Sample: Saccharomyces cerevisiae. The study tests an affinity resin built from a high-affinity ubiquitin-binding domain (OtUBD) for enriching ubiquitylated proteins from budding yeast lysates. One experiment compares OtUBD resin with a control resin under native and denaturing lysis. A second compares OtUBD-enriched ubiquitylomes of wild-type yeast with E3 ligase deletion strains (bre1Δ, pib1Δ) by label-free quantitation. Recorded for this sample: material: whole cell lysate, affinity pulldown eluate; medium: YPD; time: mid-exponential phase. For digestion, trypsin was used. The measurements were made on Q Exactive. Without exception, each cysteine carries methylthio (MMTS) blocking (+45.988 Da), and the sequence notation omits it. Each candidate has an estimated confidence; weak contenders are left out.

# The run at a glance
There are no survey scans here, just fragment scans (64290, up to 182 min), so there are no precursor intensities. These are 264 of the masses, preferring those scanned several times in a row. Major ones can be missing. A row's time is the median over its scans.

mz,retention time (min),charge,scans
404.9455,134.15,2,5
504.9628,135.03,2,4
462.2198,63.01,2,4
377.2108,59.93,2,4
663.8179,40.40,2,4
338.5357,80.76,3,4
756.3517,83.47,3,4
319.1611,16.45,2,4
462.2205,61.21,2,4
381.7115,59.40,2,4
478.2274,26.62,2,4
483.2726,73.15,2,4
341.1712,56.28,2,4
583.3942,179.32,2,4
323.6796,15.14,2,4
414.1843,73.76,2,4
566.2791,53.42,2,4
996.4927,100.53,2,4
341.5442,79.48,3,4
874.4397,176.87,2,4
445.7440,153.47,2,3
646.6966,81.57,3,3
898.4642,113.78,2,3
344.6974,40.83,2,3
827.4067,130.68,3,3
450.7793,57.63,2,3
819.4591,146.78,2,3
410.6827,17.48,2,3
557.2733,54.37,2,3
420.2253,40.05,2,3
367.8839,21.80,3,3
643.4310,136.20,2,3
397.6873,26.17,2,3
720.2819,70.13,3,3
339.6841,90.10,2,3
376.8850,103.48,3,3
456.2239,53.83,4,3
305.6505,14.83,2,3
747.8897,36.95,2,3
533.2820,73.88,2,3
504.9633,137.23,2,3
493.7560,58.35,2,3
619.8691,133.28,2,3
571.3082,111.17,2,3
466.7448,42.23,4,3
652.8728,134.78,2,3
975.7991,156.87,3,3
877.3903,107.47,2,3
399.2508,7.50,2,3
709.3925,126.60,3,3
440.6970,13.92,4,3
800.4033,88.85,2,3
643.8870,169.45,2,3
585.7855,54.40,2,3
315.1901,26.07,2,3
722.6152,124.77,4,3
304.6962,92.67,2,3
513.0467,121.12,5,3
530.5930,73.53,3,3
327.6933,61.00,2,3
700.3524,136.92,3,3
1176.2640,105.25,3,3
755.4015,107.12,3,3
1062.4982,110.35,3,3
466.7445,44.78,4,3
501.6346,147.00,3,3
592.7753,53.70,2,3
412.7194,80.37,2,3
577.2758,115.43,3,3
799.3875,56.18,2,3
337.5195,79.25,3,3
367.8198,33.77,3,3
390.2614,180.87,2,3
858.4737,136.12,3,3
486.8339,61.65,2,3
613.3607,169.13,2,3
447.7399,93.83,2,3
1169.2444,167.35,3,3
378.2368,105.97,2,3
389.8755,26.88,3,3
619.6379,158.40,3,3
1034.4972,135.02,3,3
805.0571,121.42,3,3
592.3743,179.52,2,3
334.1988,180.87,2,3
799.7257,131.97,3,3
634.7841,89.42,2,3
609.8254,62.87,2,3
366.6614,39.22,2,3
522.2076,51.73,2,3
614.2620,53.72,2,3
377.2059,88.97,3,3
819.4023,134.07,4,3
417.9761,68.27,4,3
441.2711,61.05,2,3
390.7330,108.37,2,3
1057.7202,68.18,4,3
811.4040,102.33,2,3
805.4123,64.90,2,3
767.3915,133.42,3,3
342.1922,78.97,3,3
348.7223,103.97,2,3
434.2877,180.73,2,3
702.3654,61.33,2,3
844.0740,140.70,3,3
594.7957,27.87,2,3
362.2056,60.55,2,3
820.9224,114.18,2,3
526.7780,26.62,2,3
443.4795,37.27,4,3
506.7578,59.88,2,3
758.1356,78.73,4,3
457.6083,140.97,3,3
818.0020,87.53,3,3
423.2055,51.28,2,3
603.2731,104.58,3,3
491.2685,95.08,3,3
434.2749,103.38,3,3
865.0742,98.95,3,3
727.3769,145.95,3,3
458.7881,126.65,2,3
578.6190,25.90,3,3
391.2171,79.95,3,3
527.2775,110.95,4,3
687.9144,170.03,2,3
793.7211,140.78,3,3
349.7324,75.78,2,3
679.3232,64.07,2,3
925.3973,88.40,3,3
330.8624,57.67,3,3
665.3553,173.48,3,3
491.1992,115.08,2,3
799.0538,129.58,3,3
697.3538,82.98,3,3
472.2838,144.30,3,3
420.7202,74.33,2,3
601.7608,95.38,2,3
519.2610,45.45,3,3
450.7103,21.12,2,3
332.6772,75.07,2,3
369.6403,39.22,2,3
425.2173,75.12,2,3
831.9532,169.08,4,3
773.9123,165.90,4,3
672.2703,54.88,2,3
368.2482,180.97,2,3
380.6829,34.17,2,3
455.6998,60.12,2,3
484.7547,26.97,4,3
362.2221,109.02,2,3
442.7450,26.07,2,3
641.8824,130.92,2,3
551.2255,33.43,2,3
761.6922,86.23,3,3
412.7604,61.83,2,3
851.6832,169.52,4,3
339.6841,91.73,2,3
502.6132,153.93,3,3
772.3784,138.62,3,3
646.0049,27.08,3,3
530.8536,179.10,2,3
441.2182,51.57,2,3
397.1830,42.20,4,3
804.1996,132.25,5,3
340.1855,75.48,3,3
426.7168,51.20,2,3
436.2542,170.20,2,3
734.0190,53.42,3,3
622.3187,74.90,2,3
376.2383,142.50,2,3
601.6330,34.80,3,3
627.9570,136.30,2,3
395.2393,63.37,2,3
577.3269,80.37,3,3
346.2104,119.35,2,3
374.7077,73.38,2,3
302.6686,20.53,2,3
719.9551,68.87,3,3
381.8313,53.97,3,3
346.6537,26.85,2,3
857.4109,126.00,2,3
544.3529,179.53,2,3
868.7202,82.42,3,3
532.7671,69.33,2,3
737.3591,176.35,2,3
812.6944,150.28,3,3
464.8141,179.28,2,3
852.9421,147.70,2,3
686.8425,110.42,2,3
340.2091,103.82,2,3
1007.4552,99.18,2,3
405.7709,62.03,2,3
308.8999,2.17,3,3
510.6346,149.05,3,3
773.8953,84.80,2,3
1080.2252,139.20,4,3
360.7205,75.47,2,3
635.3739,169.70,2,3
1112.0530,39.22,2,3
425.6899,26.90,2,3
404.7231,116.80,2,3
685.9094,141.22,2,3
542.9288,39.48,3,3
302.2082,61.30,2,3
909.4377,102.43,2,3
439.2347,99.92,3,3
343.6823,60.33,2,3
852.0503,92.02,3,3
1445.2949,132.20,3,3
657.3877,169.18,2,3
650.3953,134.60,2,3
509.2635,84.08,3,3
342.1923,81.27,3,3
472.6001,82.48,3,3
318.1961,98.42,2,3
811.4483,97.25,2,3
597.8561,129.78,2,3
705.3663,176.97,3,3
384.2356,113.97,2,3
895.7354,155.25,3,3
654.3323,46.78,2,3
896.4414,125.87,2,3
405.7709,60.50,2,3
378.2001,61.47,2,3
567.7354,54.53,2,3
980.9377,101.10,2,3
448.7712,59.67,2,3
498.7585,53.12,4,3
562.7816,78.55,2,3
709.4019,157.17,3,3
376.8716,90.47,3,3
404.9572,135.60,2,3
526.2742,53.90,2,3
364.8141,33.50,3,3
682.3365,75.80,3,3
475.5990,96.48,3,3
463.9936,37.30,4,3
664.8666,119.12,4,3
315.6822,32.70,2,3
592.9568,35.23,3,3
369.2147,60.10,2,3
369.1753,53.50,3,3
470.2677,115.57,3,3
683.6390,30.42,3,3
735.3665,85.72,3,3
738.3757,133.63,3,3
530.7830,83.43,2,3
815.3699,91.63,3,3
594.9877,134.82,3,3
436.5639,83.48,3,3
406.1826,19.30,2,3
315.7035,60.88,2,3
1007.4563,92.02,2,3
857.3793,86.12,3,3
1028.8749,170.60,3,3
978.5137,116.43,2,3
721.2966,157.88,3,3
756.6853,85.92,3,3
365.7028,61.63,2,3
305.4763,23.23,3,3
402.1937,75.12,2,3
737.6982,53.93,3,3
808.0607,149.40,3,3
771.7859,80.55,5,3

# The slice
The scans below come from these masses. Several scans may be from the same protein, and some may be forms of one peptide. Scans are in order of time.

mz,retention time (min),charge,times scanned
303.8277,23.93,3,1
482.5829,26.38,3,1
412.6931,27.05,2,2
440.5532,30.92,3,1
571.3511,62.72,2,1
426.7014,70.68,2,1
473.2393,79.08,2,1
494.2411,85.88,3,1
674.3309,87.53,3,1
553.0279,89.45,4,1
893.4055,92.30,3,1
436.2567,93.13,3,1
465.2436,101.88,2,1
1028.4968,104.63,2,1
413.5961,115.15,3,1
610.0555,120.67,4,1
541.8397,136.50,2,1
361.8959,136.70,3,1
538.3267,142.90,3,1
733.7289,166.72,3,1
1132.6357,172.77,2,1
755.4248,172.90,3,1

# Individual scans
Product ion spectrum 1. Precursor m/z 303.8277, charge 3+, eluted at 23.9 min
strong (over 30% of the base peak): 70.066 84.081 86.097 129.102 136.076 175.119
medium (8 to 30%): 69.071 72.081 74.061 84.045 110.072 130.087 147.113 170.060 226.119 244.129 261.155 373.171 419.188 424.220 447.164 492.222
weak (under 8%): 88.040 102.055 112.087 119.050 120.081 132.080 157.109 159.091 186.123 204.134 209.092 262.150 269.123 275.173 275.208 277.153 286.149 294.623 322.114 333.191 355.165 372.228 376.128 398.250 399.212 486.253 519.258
Possible peptides:
- DKEIYNK [98%]
Protein: 26S proteasome regulatory subunit RPN13 (RPN13, O13563)
Fragment annotation: y1 = 147.113, y1 2+ = 74.061, y2 = 261.155, y3 = 424.220, b2 = 244.129, b3 = 373.171, b4 = 486.253, y1-H2O = 129.102, y1-NH3 = 130.087, b2-H2O = 226.119, b3-H2O = 355.165, a1 = 88.040, int IY = 277.153, imm E-H2O = 84.045, imm K-NH3 = 84.081, imm L/I = 86.097, imm E = 102.055, imm Y = 136.076

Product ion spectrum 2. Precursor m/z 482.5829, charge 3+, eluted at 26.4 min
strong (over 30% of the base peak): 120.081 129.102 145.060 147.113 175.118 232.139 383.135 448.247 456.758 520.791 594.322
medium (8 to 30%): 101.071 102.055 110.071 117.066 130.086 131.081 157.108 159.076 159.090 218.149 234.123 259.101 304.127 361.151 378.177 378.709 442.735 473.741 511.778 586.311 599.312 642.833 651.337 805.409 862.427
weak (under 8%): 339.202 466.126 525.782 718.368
Possible peptides:
- GSNFQGSSRPPRR [90%]
Protein: Eukaryotic translation initiation factor 4B (TIF3, P34167)
Fragment annotation: y1 = 175.118, y8 2+ = 456.758, y9 2+ = 520.791, y10 2+ = 594.322, y11 2+ = 651.337, b2 = 145.060, b3 = 259.101, y1-H2O = 157.108, y8-NH3 2+ = 448.247, y9-H2O 2+ = 511.778, y11-NH3 2+ = 642.833, a2 = 117.066, imm Q = 101.071, imm F = 120.081

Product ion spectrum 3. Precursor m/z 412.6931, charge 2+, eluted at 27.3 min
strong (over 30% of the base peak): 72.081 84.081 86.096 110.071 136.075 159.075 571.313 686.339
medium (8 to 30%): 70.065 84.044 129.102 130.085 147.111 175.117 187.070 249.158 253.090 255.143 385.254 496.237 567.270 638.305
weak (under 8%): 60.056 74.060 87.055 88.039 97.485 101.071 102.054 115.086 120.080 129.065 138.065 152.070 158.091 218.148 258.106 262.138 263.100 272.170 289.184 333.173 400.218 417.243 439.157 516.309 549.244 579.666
Possible peptides:
- DAAAYADK [99%]
Protein: Magnesium-activated aldehyde dehydrogenase, cytosolic (ALD6, P54115)
Fragment annotation: y1 = 147.111, y2 = 262.138, y3 = 333.173, y4 = 496.237, y5 = 567.270, y6 = 638.305, b2 = 187.070, b3 = 258.106, y1-H2O = 129.102, y1-NH3 = 130.085, a1 = 88.039, a2 = 159.075, imm K-NH3 = 84.081, imm Y = 136.075

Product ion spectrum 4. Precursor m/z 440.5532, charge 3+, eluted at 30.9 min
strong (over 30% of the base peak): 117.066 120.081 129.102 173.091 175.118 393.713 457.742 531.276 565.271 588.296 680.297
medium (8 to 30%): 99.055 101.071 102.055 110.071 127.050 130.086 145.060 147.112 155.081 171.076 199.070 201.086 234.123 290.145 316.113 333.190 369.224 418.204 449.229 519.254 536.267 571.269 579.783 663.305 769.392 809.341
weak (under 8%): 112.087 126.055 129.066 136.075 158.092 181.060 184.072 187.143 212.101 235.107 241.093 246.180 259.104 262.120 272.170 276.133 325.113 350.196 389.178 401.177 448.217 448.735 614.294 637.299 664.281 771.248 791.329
Possible peptides:
- GSNFQSSSRPPR [99%]
Protein: Eukaryotic translation initiation factor 4B (TIF3, P34167)
Fragment annotation: y1 = 175.118, y2 = 272.170, y3 = 369.224, y6 2+ = 350.196, y7 2+ = 393.713, y8 2+ = 457.742, y9 2+ = 531.276, y10 2+ = 588.296, b2 = 145.060, b3 = 259.104, y1-NH3 = 158.092, y7-NH3 = 769.392, y8-H2O 2+ = 448.735, y8-NH3 2+ = 449.229, y10-NH3 2+ = 579.783, b2-H2O = 127.050, b3-H2O = 241.093, a2 = 117.066, int NF-CO = 234.123, int NF = 262.120, int FQ = 276.133, int SSSR = 418.204, imm Q = 101.071, imm R-NH3 = 112.087, imm F = 120.081

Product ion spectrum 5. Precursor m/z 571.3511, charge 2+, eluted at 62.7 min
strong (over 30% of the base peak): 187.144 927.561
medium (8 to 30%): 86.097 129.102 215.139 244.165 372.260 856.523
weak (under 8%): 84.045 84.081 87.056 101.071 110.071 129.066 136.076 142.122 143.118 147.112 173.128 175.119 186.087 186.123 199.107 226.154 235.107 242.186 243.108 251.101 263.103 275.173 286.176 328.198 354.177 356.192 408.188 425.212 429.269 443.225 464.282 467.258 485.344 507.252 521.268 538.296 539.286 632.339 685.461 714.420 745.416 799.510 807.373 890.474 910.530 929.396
Possible peptides:
- TIAGNLSIKPK [99%]
Protein: Probable transporter AQR1 (AQR1, P53943)
Fragment annotation: y1 = 147.112, y2 = 244.165, y3 = 372.260, y4 = 485.344, y6 = 685.461, y7 = 799.510, y8 = 856.523, y9 = 927.561, y9 2+ = 464.282, b2 = 215.139, b3 = 286.176, y1-H2O = 129.102, y2-H2O = 226.154, y9-NH3 = 910.530, a2 = 187.144, int AG-CO = 101.071, int AG = 129.066, int IK = 242.186, int AGN = 243.108, int IAGN = 356.192, imm K-NH3 = 84.081, imm L/I = 86.097, imm N = 87.056

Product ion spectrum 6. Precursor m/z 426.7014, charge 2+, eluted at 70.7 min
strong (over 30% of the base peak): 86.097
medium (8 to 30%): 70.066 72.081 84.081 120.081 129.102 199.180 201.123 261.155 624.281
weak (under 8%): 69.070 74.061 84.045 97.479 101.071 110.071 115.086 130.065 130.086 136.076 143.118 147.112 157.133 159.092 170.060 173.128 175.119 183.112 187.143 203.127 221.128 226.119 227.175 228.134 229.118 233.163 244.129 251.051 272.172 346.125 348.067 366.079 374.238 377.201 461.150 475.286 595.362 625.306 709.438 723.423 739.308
Possible peptides:
- LDCTINK [99%]
Protein: U3 small nucleolar RNA-associated protein 5 (UTP5, Q04177)
Fragment annotation: y1 = 147.112, y2 = 261.155, y3 = 374.238, y4 = 475.286, y5 = 624.281, y6 = 739.308, b2 = 229.118, y1-H2O = 129.102, y1-NH3 = 130.086, y2-NH3 = 244.129, b4-H2O = 461.150, a2 = 201.123, int IN = 228.134, int CT = 251.051, int DCT-H2O = 348.067, int DCT = 366.079, imm T = 74.061, imm K-NH3 = 84.081, imm L/I = 86.097

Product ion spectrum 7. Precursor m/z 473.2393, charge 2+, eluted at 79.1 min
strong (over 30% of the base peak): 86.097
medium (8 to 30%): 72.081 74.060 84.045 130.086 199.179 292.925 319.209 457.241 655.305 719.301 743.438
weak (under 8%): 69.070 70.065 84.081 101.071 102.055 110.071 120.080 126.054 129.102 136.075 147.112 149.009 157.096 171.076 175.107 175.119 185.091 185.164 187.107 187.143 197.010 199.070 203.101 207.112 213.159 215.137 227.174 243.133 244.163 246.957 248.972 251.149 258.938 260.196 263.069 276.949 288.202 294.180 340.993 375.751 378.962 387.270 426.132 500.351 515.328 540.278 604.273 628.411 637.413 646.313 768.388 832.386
Possible peptides:
- IIDM(ox)YFK [99%]
Protein: Probable transporter AQR1 (AQR1, P53943)
Fragment annotation: y1 = 147.112, y2 = 294.180, y3 = 457.241, y4 = 604.273, y5 = 719.301, y6 = 832.386, b2 = 227.174, y1-H2O = 129.102, y1-NH3 = 130.086, y4-CH4SO = 540.278, y5-CH4SO = 655.305, y6-CH4SO = 768.388, a2 = 199.179, int DM(ox) = 263.069, int DM(ox)Y = 426.132, imm K-NH3 = 84.081, imm L/I = 86.097, imm F = 120.080, imm Y = 136.075

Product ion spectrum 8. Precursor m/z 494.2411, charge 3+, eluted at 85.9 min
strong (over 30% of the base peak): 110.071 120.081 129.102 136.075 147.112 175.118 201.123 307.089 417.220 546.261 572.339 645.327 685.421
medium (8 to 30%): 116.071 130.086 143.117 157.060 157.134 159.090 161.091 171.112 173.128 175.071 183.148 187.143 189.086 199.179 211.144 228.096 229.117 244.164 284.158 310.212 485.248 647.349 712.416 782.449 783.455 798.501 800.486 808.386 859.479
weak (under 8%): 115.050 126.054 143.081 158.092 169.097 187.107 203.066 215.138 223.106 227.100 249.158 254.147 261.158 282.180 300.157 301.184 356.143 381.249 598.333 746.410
Possible peptides:
- DLASATNYVEGNAR [99%]
Protein: U3 small nucleolar RNA-associated protein 5 (UTP5, Q04177)
Fragment annotation: y1 = 175.118, y4 = 417.220, y5 = 546.261, y6 = 645.327, y7 = 808.386, b2 = 229.117, b3 = 300.157, y1-NH3 = 158.092, a2 = 201.123, imm Y = 136.075

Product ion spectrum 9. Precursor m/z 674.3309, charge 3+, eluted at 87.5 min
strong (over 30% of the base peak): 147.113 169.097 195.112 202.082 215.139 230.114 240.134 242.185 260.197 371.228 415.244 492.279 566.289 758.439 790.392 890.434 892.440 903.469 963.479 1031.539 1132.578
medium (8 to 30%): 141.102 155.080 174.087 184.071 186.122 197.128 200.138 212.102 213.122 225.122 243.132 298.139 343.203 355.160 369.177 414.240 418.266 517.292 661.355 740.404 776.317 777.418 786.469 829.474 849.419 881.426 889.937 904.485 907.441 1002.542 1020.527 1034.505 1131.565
Possible peptides:
- NSTSSANNITQIEQDSAIK [99%]
Protein: Choline/ethanolaminephosphotransferase 1 (EPT1, P22140)
Fragment annotation: y1 = 147.113, y2 = 260.197, y4 = 418.266, y6 = 661.355, y7 = 790.392, y8 = 903.469, y9 = 1031.539, y10 = 1132.578, b2 = 202.082, b8 = 776.317, y2-H2O = 242.185, b2-H2O = 184.071, a2 = 174.087

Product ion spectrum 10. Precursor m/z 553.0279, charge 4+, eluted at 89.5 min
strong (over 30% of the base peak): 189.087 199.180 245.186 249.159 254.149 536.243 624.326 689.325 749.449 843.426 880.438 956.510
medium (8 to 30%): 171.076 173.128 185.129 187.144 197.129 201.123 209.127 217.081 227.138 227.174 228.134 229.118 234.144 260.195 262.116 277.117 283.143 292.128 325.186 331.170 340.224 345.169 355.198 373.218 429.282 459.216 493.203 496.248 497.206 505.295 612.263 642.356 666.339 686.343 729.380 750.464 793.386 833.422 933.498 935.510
Possible peptides:
- SEK(gg)LNFEGAYINSHGTLSK [90%]
Protein: Probable transporter AQR1 (AQR1, P53943)
Fragment annotation: y2 = 234.144, y5 = 505.295, y6 = 642.356, y7 = 729.380, y8 = 843.426, y9 = 956.510, y12 2+ = 624.326, b2 = 217.081, b3 = 459.216, b5 = 686.343, a2 = 189.087, int GAY = 292.128

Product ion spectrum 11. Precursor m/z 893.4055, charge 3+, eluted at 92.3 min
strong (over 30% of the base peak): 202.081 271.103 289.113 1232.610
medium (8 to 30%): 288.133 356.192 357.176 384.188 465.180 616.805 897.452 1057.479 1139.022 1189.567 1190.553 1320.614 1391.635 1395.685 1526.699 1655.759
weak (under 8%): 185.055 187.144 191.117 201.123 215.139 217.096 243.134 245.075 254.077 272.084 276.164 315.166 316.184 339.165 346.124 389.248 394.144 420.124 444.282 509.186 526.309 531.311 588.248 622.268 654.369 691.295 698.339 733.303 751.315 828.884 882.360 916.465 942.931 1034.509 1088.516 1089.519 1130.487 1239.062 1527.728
Possible peptides:
- SNSIYTEDIEMYPTHNEQHLTR [99%]
Protein: Probable transporter AQR1 (AQR1, P53943)
Fragment annotation: y2 = 276.164, y3 = 389.248, y4 = 526.309, y5 = 654.369, y7 = 897.452, y8 = 1034.509, y10 = 1232.610, y10 2+ = 616.805, y11 = 1395.685, y11 2+ = 698.339, y12 = 1526.699, y13 = 1655.759, y17 2+ = 1057.479, y18 2+ = 1139.022, y20 2+ = 1239.062, b2 = 202.081, b3 = 289.113, y18-NH3 2+ = 1130.487, b2-NH3 = 185.055, b3-H2O = 271.103, b3-NH3 = 272.084, b4-H2O = 384.188, int LT-CO = 187.144, int SI = 201.123, int LT = 215.139, int IE = 243.134, int ED = 245.075, int NSI = 315.166, int TED = 346.124, int YTED = 509.186

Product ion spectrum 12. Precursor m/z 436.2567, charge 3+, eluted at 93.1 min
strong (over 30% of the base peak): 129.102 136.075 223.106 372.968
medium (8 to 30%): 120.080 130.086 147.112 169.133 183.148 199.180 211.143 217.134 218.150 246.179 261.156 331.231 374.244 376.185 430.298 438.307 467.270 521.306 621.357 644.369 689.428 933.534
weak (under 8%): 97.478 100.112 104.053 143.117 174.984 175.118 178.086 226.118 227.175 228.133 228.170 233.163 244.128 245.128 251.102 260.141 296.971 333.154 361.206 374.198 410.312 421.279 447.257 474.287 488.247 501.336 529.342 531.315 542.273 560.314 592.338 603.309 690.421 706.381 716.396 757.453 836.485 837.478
Possible peptides:
- KVPIYNAFINK [99%]
Protein: U3 small nucleolar RNA-associated protein 5 (UTP5, Q04177)
Fragment annotation: y1 = 147.112, y2 = 261.156, y3 = 374.244, y4 = 521.306, y5 = 592.338, y6 = 706.381, b2 = 228.170, b4 = 438.307, b8 = 933.534, b8 2+ = 467.270, y1-H2O = 129.102, y1-NH3 = 130.086, y2-NH3 = 244.128, b2-NH3 = 211.143, b4-NH3 = 421.279, a4 = 410.312, int NAF = 333.154, int PIYN = 488.247, imm F = 120.080, imm Y = 136.075

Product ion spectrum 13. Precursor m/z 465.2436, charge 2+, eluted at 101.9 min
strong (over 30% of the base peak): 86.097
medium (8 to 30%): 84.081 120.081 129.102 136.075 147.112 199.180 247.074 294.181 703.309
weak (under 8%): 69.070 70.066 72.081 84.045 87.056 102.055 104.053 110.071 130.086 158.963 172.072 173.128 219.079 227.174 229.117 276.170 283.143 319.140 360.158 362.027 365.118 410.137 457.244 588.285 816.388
Compared with scan 7, the neutral mass is about 15.99 Da lighter. The peaks in common include that scan's b2, y1, y2 and y3. Shifted by that mass: scan 7's y4 to 588.285, y5 to 703.309, y6 to 816.388.
Possible peptides:
- IIDMYFK [99%]
Protein: Probable transporter AQR1 (AQR1, P53943)
Fragment annotation: y1 = 147.112, y2 = 294.181, y3 = 457.244, y4 = 588.285, y5 = 703.309, y6 = 816.388, b2 = 227.174, y1-H2O = 129.102, y1-NH3 = 130.086, y2-H2O = 276.170, a2 = 199.180, int DM-CO = 219.079, int ID = 229.117, int DM = 247.074, int IDM = 360.158, int DMY = 410.137, imm K-NH3 = 84.081, imm L/I = 86.097, imm M = 104.053, imm F = 120.081, imm Y = 136.075

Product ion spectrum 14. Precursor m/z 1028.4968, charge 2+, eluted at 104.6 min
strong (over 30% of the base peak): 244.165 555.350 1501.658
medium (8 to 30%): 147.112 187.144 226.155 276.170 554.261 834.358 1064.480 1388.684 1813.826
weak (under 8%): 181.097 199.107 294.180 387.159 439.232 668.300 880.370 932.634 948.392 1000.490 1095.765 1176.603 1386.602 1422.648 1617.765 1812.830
Possible peptides:
- FKYDNPDYETLDPTIPK [99%]
Protein: Probable transporter AQR1 (AQR1, P53943)
Fragment annotation: y1 = 147.112, y2 = 244.165, y5 = 555.350, y10 = 1176.603, y12 = 1388.684, y14 = 1617.765, b2 = 276.170, b3 = 439.232, b4 = 554.261, b5 = 668.300, b7 = 880.370, b11 = 1386.602, b12 = 1501.658, b15 = 1812.830, y2-H2O = 226.155, int PT-H2O = 181.097, int PT = 199.107, b15 iso1 = 1813.826

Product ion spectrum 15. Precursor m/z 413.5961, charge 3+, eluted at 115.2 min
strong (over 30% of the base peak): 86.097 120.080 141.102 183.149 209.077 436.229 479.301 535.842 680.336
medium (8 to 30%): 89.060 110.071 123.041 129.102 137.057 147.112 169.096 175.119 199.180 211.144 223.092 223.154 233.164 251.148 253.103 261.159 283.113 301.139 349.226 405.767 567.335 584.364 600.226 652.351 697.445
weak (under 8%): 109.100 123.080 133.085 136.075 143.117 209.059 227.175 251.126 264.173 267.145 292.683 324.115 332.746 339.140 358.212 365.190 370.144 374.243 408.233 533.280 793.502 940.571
Possible peptides:
- APIFLLGPVRR [99%]
Protein: Probable transporter AQR1 (AQR1, P53943)
Fragment annotation: y1 = 175.119, y4 2+ = 264.173, y5 = 584.364, y5 2+ = 292.683, y6 = 697.445, y6 2+ = 349.226, y7 2+ = 405.767, y8 2+ = 479.301, y9 2+ = 535.842, b2 = 169.096, y5-NH3 = 567.335, y7-NH3 = 793.502, y8-NH3 = 940.571, a2 = 141.102, int PI-CO = 183.149, int LL-CO = 199.180, int PI = 211.144, int LL = 227.175, int IF-CO = 233.164, int IF = 261.159, int PIF = 358.212, int IFL = 374.243, imm L/I = 86.097, imm F = 120.080

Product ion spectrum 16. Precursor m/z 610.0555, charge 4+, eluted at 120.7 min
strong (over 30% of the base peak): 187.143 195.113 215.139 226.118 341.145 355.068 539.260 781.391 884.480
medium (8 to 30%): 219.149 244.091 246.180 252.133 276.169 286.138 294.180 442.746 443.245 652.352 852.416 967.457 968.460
Possible peptides:
- KFEQDKAN(deam)GLIPQDAEINMFK [80%]
- something else [20%]
Protein: Probable transporter AQR1 (AQR1, P53943), if the peptide is right
Fragment annotation: y2 = 294.180, y4 = 539.260, y5 = 652.352, y6 = 781.391, y7 = 852.416, y8 = 967.457, b2 = 276.169, int AN(deam)G = 244.091, int N(deam)GL = 286.138, int PQD = 341.145, y8 iso1 = 968.460

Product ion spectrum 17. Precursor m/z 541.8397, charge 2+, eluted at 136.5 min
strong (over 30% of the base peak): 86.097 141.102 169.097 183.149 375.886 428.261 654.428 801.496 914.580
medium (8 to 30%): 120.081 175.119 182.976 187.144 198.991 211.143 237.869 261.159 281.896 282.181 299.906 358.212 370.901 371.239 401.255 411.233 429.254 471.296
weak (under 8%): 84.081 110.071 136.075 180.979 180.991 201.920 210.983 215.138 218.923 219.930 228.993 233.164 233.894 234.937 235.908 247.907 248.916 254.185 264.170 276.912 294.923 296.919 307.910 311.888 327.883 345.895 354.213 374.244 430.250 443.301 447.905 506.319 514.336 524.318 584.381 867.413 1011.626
Against scan 15, this peptide measures about 156.10 Da lighter. The peaks in common include that scan's b2 and y1. Shifted by that mass, divided by the ion's charge: that scan's y5 to 428.261 (y4 here), y8 2+ to 401.255 (y7 2+ here).
Possible peptides:
- APIFLLGPVR [99%]
Protein: Probable transporter AQR1 (AQR1, P53943)
Fragment annotation: y1 = 175.119, y3 = 371.239, y4 = 428.261, y6 = 654.428, y7 = 801.496, y7 2+ = 401.255, y8 = 914.580, y9 = 1011.626, y9 2+ = 506.319, b2 = 169.097, b3 = 282.181, y3-NH3 = 354.213, b3-H2O = 264.170, b4-H2O = 411.233, b5-H2O = 524.318, a2 = 141.102, a3 = 254.185, int PI-CO = 183.149, int PI = 211.143, int IF-CO = 233.164, int IF = 261.159, int PIF = 358.212, int IFL = 374.244, int PIFL = 471.296, int PIFLL = 584.381, imm L/I = 86.097, imm F = 120.081

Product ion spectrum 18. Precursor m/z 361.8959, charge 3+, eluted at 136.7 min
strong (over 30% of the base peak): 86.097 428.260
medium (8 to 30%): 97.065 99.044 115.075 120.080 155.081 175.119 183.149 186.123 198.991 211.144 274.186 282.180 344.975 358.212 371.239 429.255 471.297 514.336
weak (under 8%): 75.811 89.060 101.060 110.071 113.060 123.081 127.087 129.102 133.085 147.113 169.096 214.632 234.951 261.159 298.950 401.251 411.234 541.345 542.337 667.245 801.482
Possible peptides:
- APIFLLGPVR with an M+1 precursor [99%]
Protein: Probable transporter AQR1 (AQR1, P53943)
Fragment annotation: y1 = 175.119, y2 = 274.186, y3 = 371.239, y3 2+ = 186.123, y4 = 428.260, y4 2+ = 214.632, y5 = 541.345, y7 2+ = 401.251, b2 = 169.096, b3 = 282.180, b4 = 429.255, b5 = 542.337, b4-H2O = 411.234, a5 = 514.336, int GP-CO = 127.087, int GP = 155.081, int PI-CO = 183.149, int PI = 211.144, int IF = 261.159, int PIF = 358.212, int PIFL = 471.297, imm L/I = 86.097, imm F = 120.080

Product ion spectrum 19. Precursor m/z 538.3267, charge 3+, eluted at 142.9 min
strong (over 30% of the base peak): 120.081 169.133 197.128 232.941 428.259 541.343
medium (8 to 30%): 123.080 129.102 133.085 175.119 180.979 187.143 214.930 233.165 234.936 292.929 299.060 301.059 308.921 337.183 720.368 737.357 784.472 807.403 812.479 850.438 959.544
Compared with scan 17, the neutral mass is about 530.29 Da heavier. Recurring here: that scan's y1 and y4. Shifted by that mass: that scan's b3 to 812.479 (b7 here).
Possible peptides:
- FINRAPIFLLGPVR [90%]
Protein: Probable transporter AQR1 (AQR1, P53943)
Fragment annotation: y1 = 175.119, y4 = 428.259, y5 = 541.343, b7 = 812.479, b8 = 959.544, y7-NH3 = 784.472, a2 = 233.165, imm F = 120.081

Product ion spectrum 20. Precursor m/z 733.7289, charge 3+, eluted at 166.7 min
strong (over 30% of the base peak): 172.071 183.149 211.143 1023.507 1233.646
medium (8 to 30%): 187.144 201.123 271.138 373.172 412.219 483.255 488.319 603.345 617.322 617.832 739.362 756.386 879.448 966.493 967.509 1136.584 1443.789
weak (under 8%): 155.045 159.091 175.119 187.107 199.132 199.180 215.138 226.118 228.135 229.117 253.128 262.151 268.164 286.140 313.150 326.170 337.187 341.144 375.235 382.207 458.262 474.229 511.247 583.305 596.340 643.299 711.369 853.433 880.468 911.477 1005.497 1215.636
Possible peptides:
- GNVSGIDIPLPIGSFEDLISR [99%]
Protein: ATP-dependent RNA helicase ROK1 (ROK1, P45818)
Fragment annotation: y1 = 175.119, y2 = 262.151, y3 = 375.235, y4 = 488.319, y5 = 603.345, y7 = 879.448, y8 = 966.493, y9 = 1023.507, y10 = 1136.584, y11 = 1233.646, y11 2+ = 617.322, y13 = 1443.789, b2 = 172.071, b3 = 271.138, b7 = 643.299, b8 = 756.386, b9 = 853.433, y9-H2O = 1005.497, y11-H2O = 1215.636, b2-NH3 = 155.045, b3-H2O = 253.128, b4-NH3 = 341.144, b6-NH3 = 511.247, b8-NH3 = 739.362, int IP-CO = 183.149, int VS = 187.107, int IS = 201.123, int IP = 211.143, int ID = 229.117, int PIG = 268.164, int GID = 286.140, int DIP = 326.170, int SGID = 373.172

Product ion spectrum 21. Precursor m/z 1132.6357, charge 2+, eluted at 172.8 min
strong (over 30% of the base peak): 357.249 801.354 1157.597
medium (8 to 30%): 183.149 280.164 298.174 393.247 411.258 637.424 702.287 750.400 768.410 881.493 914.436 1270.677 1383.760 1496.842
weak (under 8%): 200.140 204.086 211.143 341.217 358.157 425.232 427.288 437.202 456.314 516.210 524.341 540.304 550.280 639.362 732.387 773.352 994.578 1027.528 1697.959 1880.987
Possible peptides:
- ELDPISLILIPGETMWVPIK [90%]
Protein: 26S proteasome regulatory subunit RPN13 (RPN13, O13563)
Fragment annotation: y3 = 357.249, y4 = 456.314, y10 = 1157.597, y11 = 1270.677, y12 = 1383.760, y13 = 1496.842, b3 = 358.157, b7 = 768.410, b8 = 881.493, b9 = 994.578, b4-H2O = 437.202, b5-H2O = 550.280, b7-H2O = 750.400, int PI-CO = 183.149, int PI = 211.143, int PIS-H2O = 280.164, int PIS = 298.174, int PISL = 411.258, int ISLI = 427.288, int PGETM = 516.210, int PISLI = 524.341, int PISLIL = 637.424, int PGETMW = 702.287

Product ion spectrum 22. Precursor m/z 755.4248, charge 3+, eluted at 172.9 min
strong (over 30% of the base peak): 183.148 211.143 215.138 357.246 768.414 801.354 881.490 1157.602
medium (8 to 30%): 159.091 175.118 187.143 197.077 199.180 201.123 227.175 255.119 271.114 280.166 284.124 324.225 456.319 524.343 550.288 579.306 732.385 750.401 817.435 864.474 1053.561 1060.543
The same neutral mass as scan 21, at another charge and at about the same time. Recurring here: that scan's b7, b8, y3, y4 and y10.
Possible peptides:
- ELDPISLILIPGETMWVPIK [90%]
Protein: 26S proteasome regulatory subunit RPN13 (RPN13, O13563)
Fragment annotation: y3 = 357.246, y4 = 456.319, y9 = 1060.543, y10 = 1157.602, y10 2+ = 579.306, b7 = 768.414, b8 = 881.490, b5-H2O = 550.288, b7-H2O = 750.401, a2 = 215.138, int PI-CO = 183.148, int LI-CO = 199.180, int IS = 201.123, int PI = 211.143, int LI = 227.175, int PGE = 284.124, int PISLI = 524.343, imm W = 159.091

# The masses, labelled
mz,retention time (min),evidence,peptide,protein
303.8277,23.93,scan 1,DKEIYNK,RPN13
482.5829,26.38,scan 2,GSNFQGSSRPPRR,TIF3
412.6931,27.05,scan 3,DAAAYADK,ALD6
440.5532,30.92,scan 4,GSNFQSSSRPPR,TIF3
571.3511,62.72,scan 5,TIAGNLSIKPK,AQR1
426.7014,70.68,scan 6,LDCTINK,UTP5
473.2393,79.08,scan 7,IIDM(ox)YFK,AQR1
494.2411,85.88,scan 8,DLASATNYVEGNAR,UTP5
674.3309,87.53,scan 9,NSTSSANNITQIEQDSAIK,EPT1
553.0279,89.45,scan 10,SEK(gg)LNFEGAYINSHGTLSK,AQR1
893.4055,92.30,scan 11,SNSIYTEDIEMYPTHNEQHLTR,AQR1
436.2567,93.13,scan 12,KVPIYNAFINK,UTP5
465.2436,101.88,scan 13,IIDMYFK,AQR1
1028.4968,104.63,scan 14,FKYDNPDYETLDPTIPK,AQR1
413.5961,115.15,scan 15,APIFLLGPVRR,AQR1
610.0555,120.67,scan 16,KFEQDKAN(deam)GLIPQDAEINMFK (uncertain),"AQR1, if the peptide is right"
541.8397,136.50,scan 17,APIFLLGPVR,AQR1
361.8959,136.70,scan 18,APIFLLGPVR with an M+1 precursor,AQR1
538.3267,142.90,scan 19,FINRAPIFLLGPVR,AQR1
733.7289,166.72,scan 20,GNVSGIDIPLPIGSFEDLISR,ROK1
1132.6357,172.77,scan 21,ELDPISLILIPGETMWVPIK,RPN13
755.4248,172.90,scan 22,ELDPISLILIPGETMWVPIK,RPN13

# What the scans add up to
- Scans 1, 21 and 22: 2 peptides of 26S proteasome regulatory subunit RPN13 (RPN13, O13563). These scans cover residues 60-79 and 118-124 of its 156 residues.
- Scans 2 and 4: 2 peptides of Eukaryotic translation initiation factor 4B (TIF3, P34167). These scans cover residues 241-253 and 293-304 of its 436 residues.
- Scans 5, 7, 10, 11, 13, 14, 15, 17, 18 and 19: 8 peptides of Probable transporter AQR1 (AQR1, P53943). These scans cover residues 4-25, 36-54, 282-292, 294-308, 310-326 and 399-405 of its 586 residues. Scan 16 may belong here too.
- Scans 6, 8 and 12: 3 peptides of U3 small nucleolar RNA-associated protein 5 (UTP5, Q04177). These scans cover residues 288-298, 349-362 and 547-553 of its 643 residues.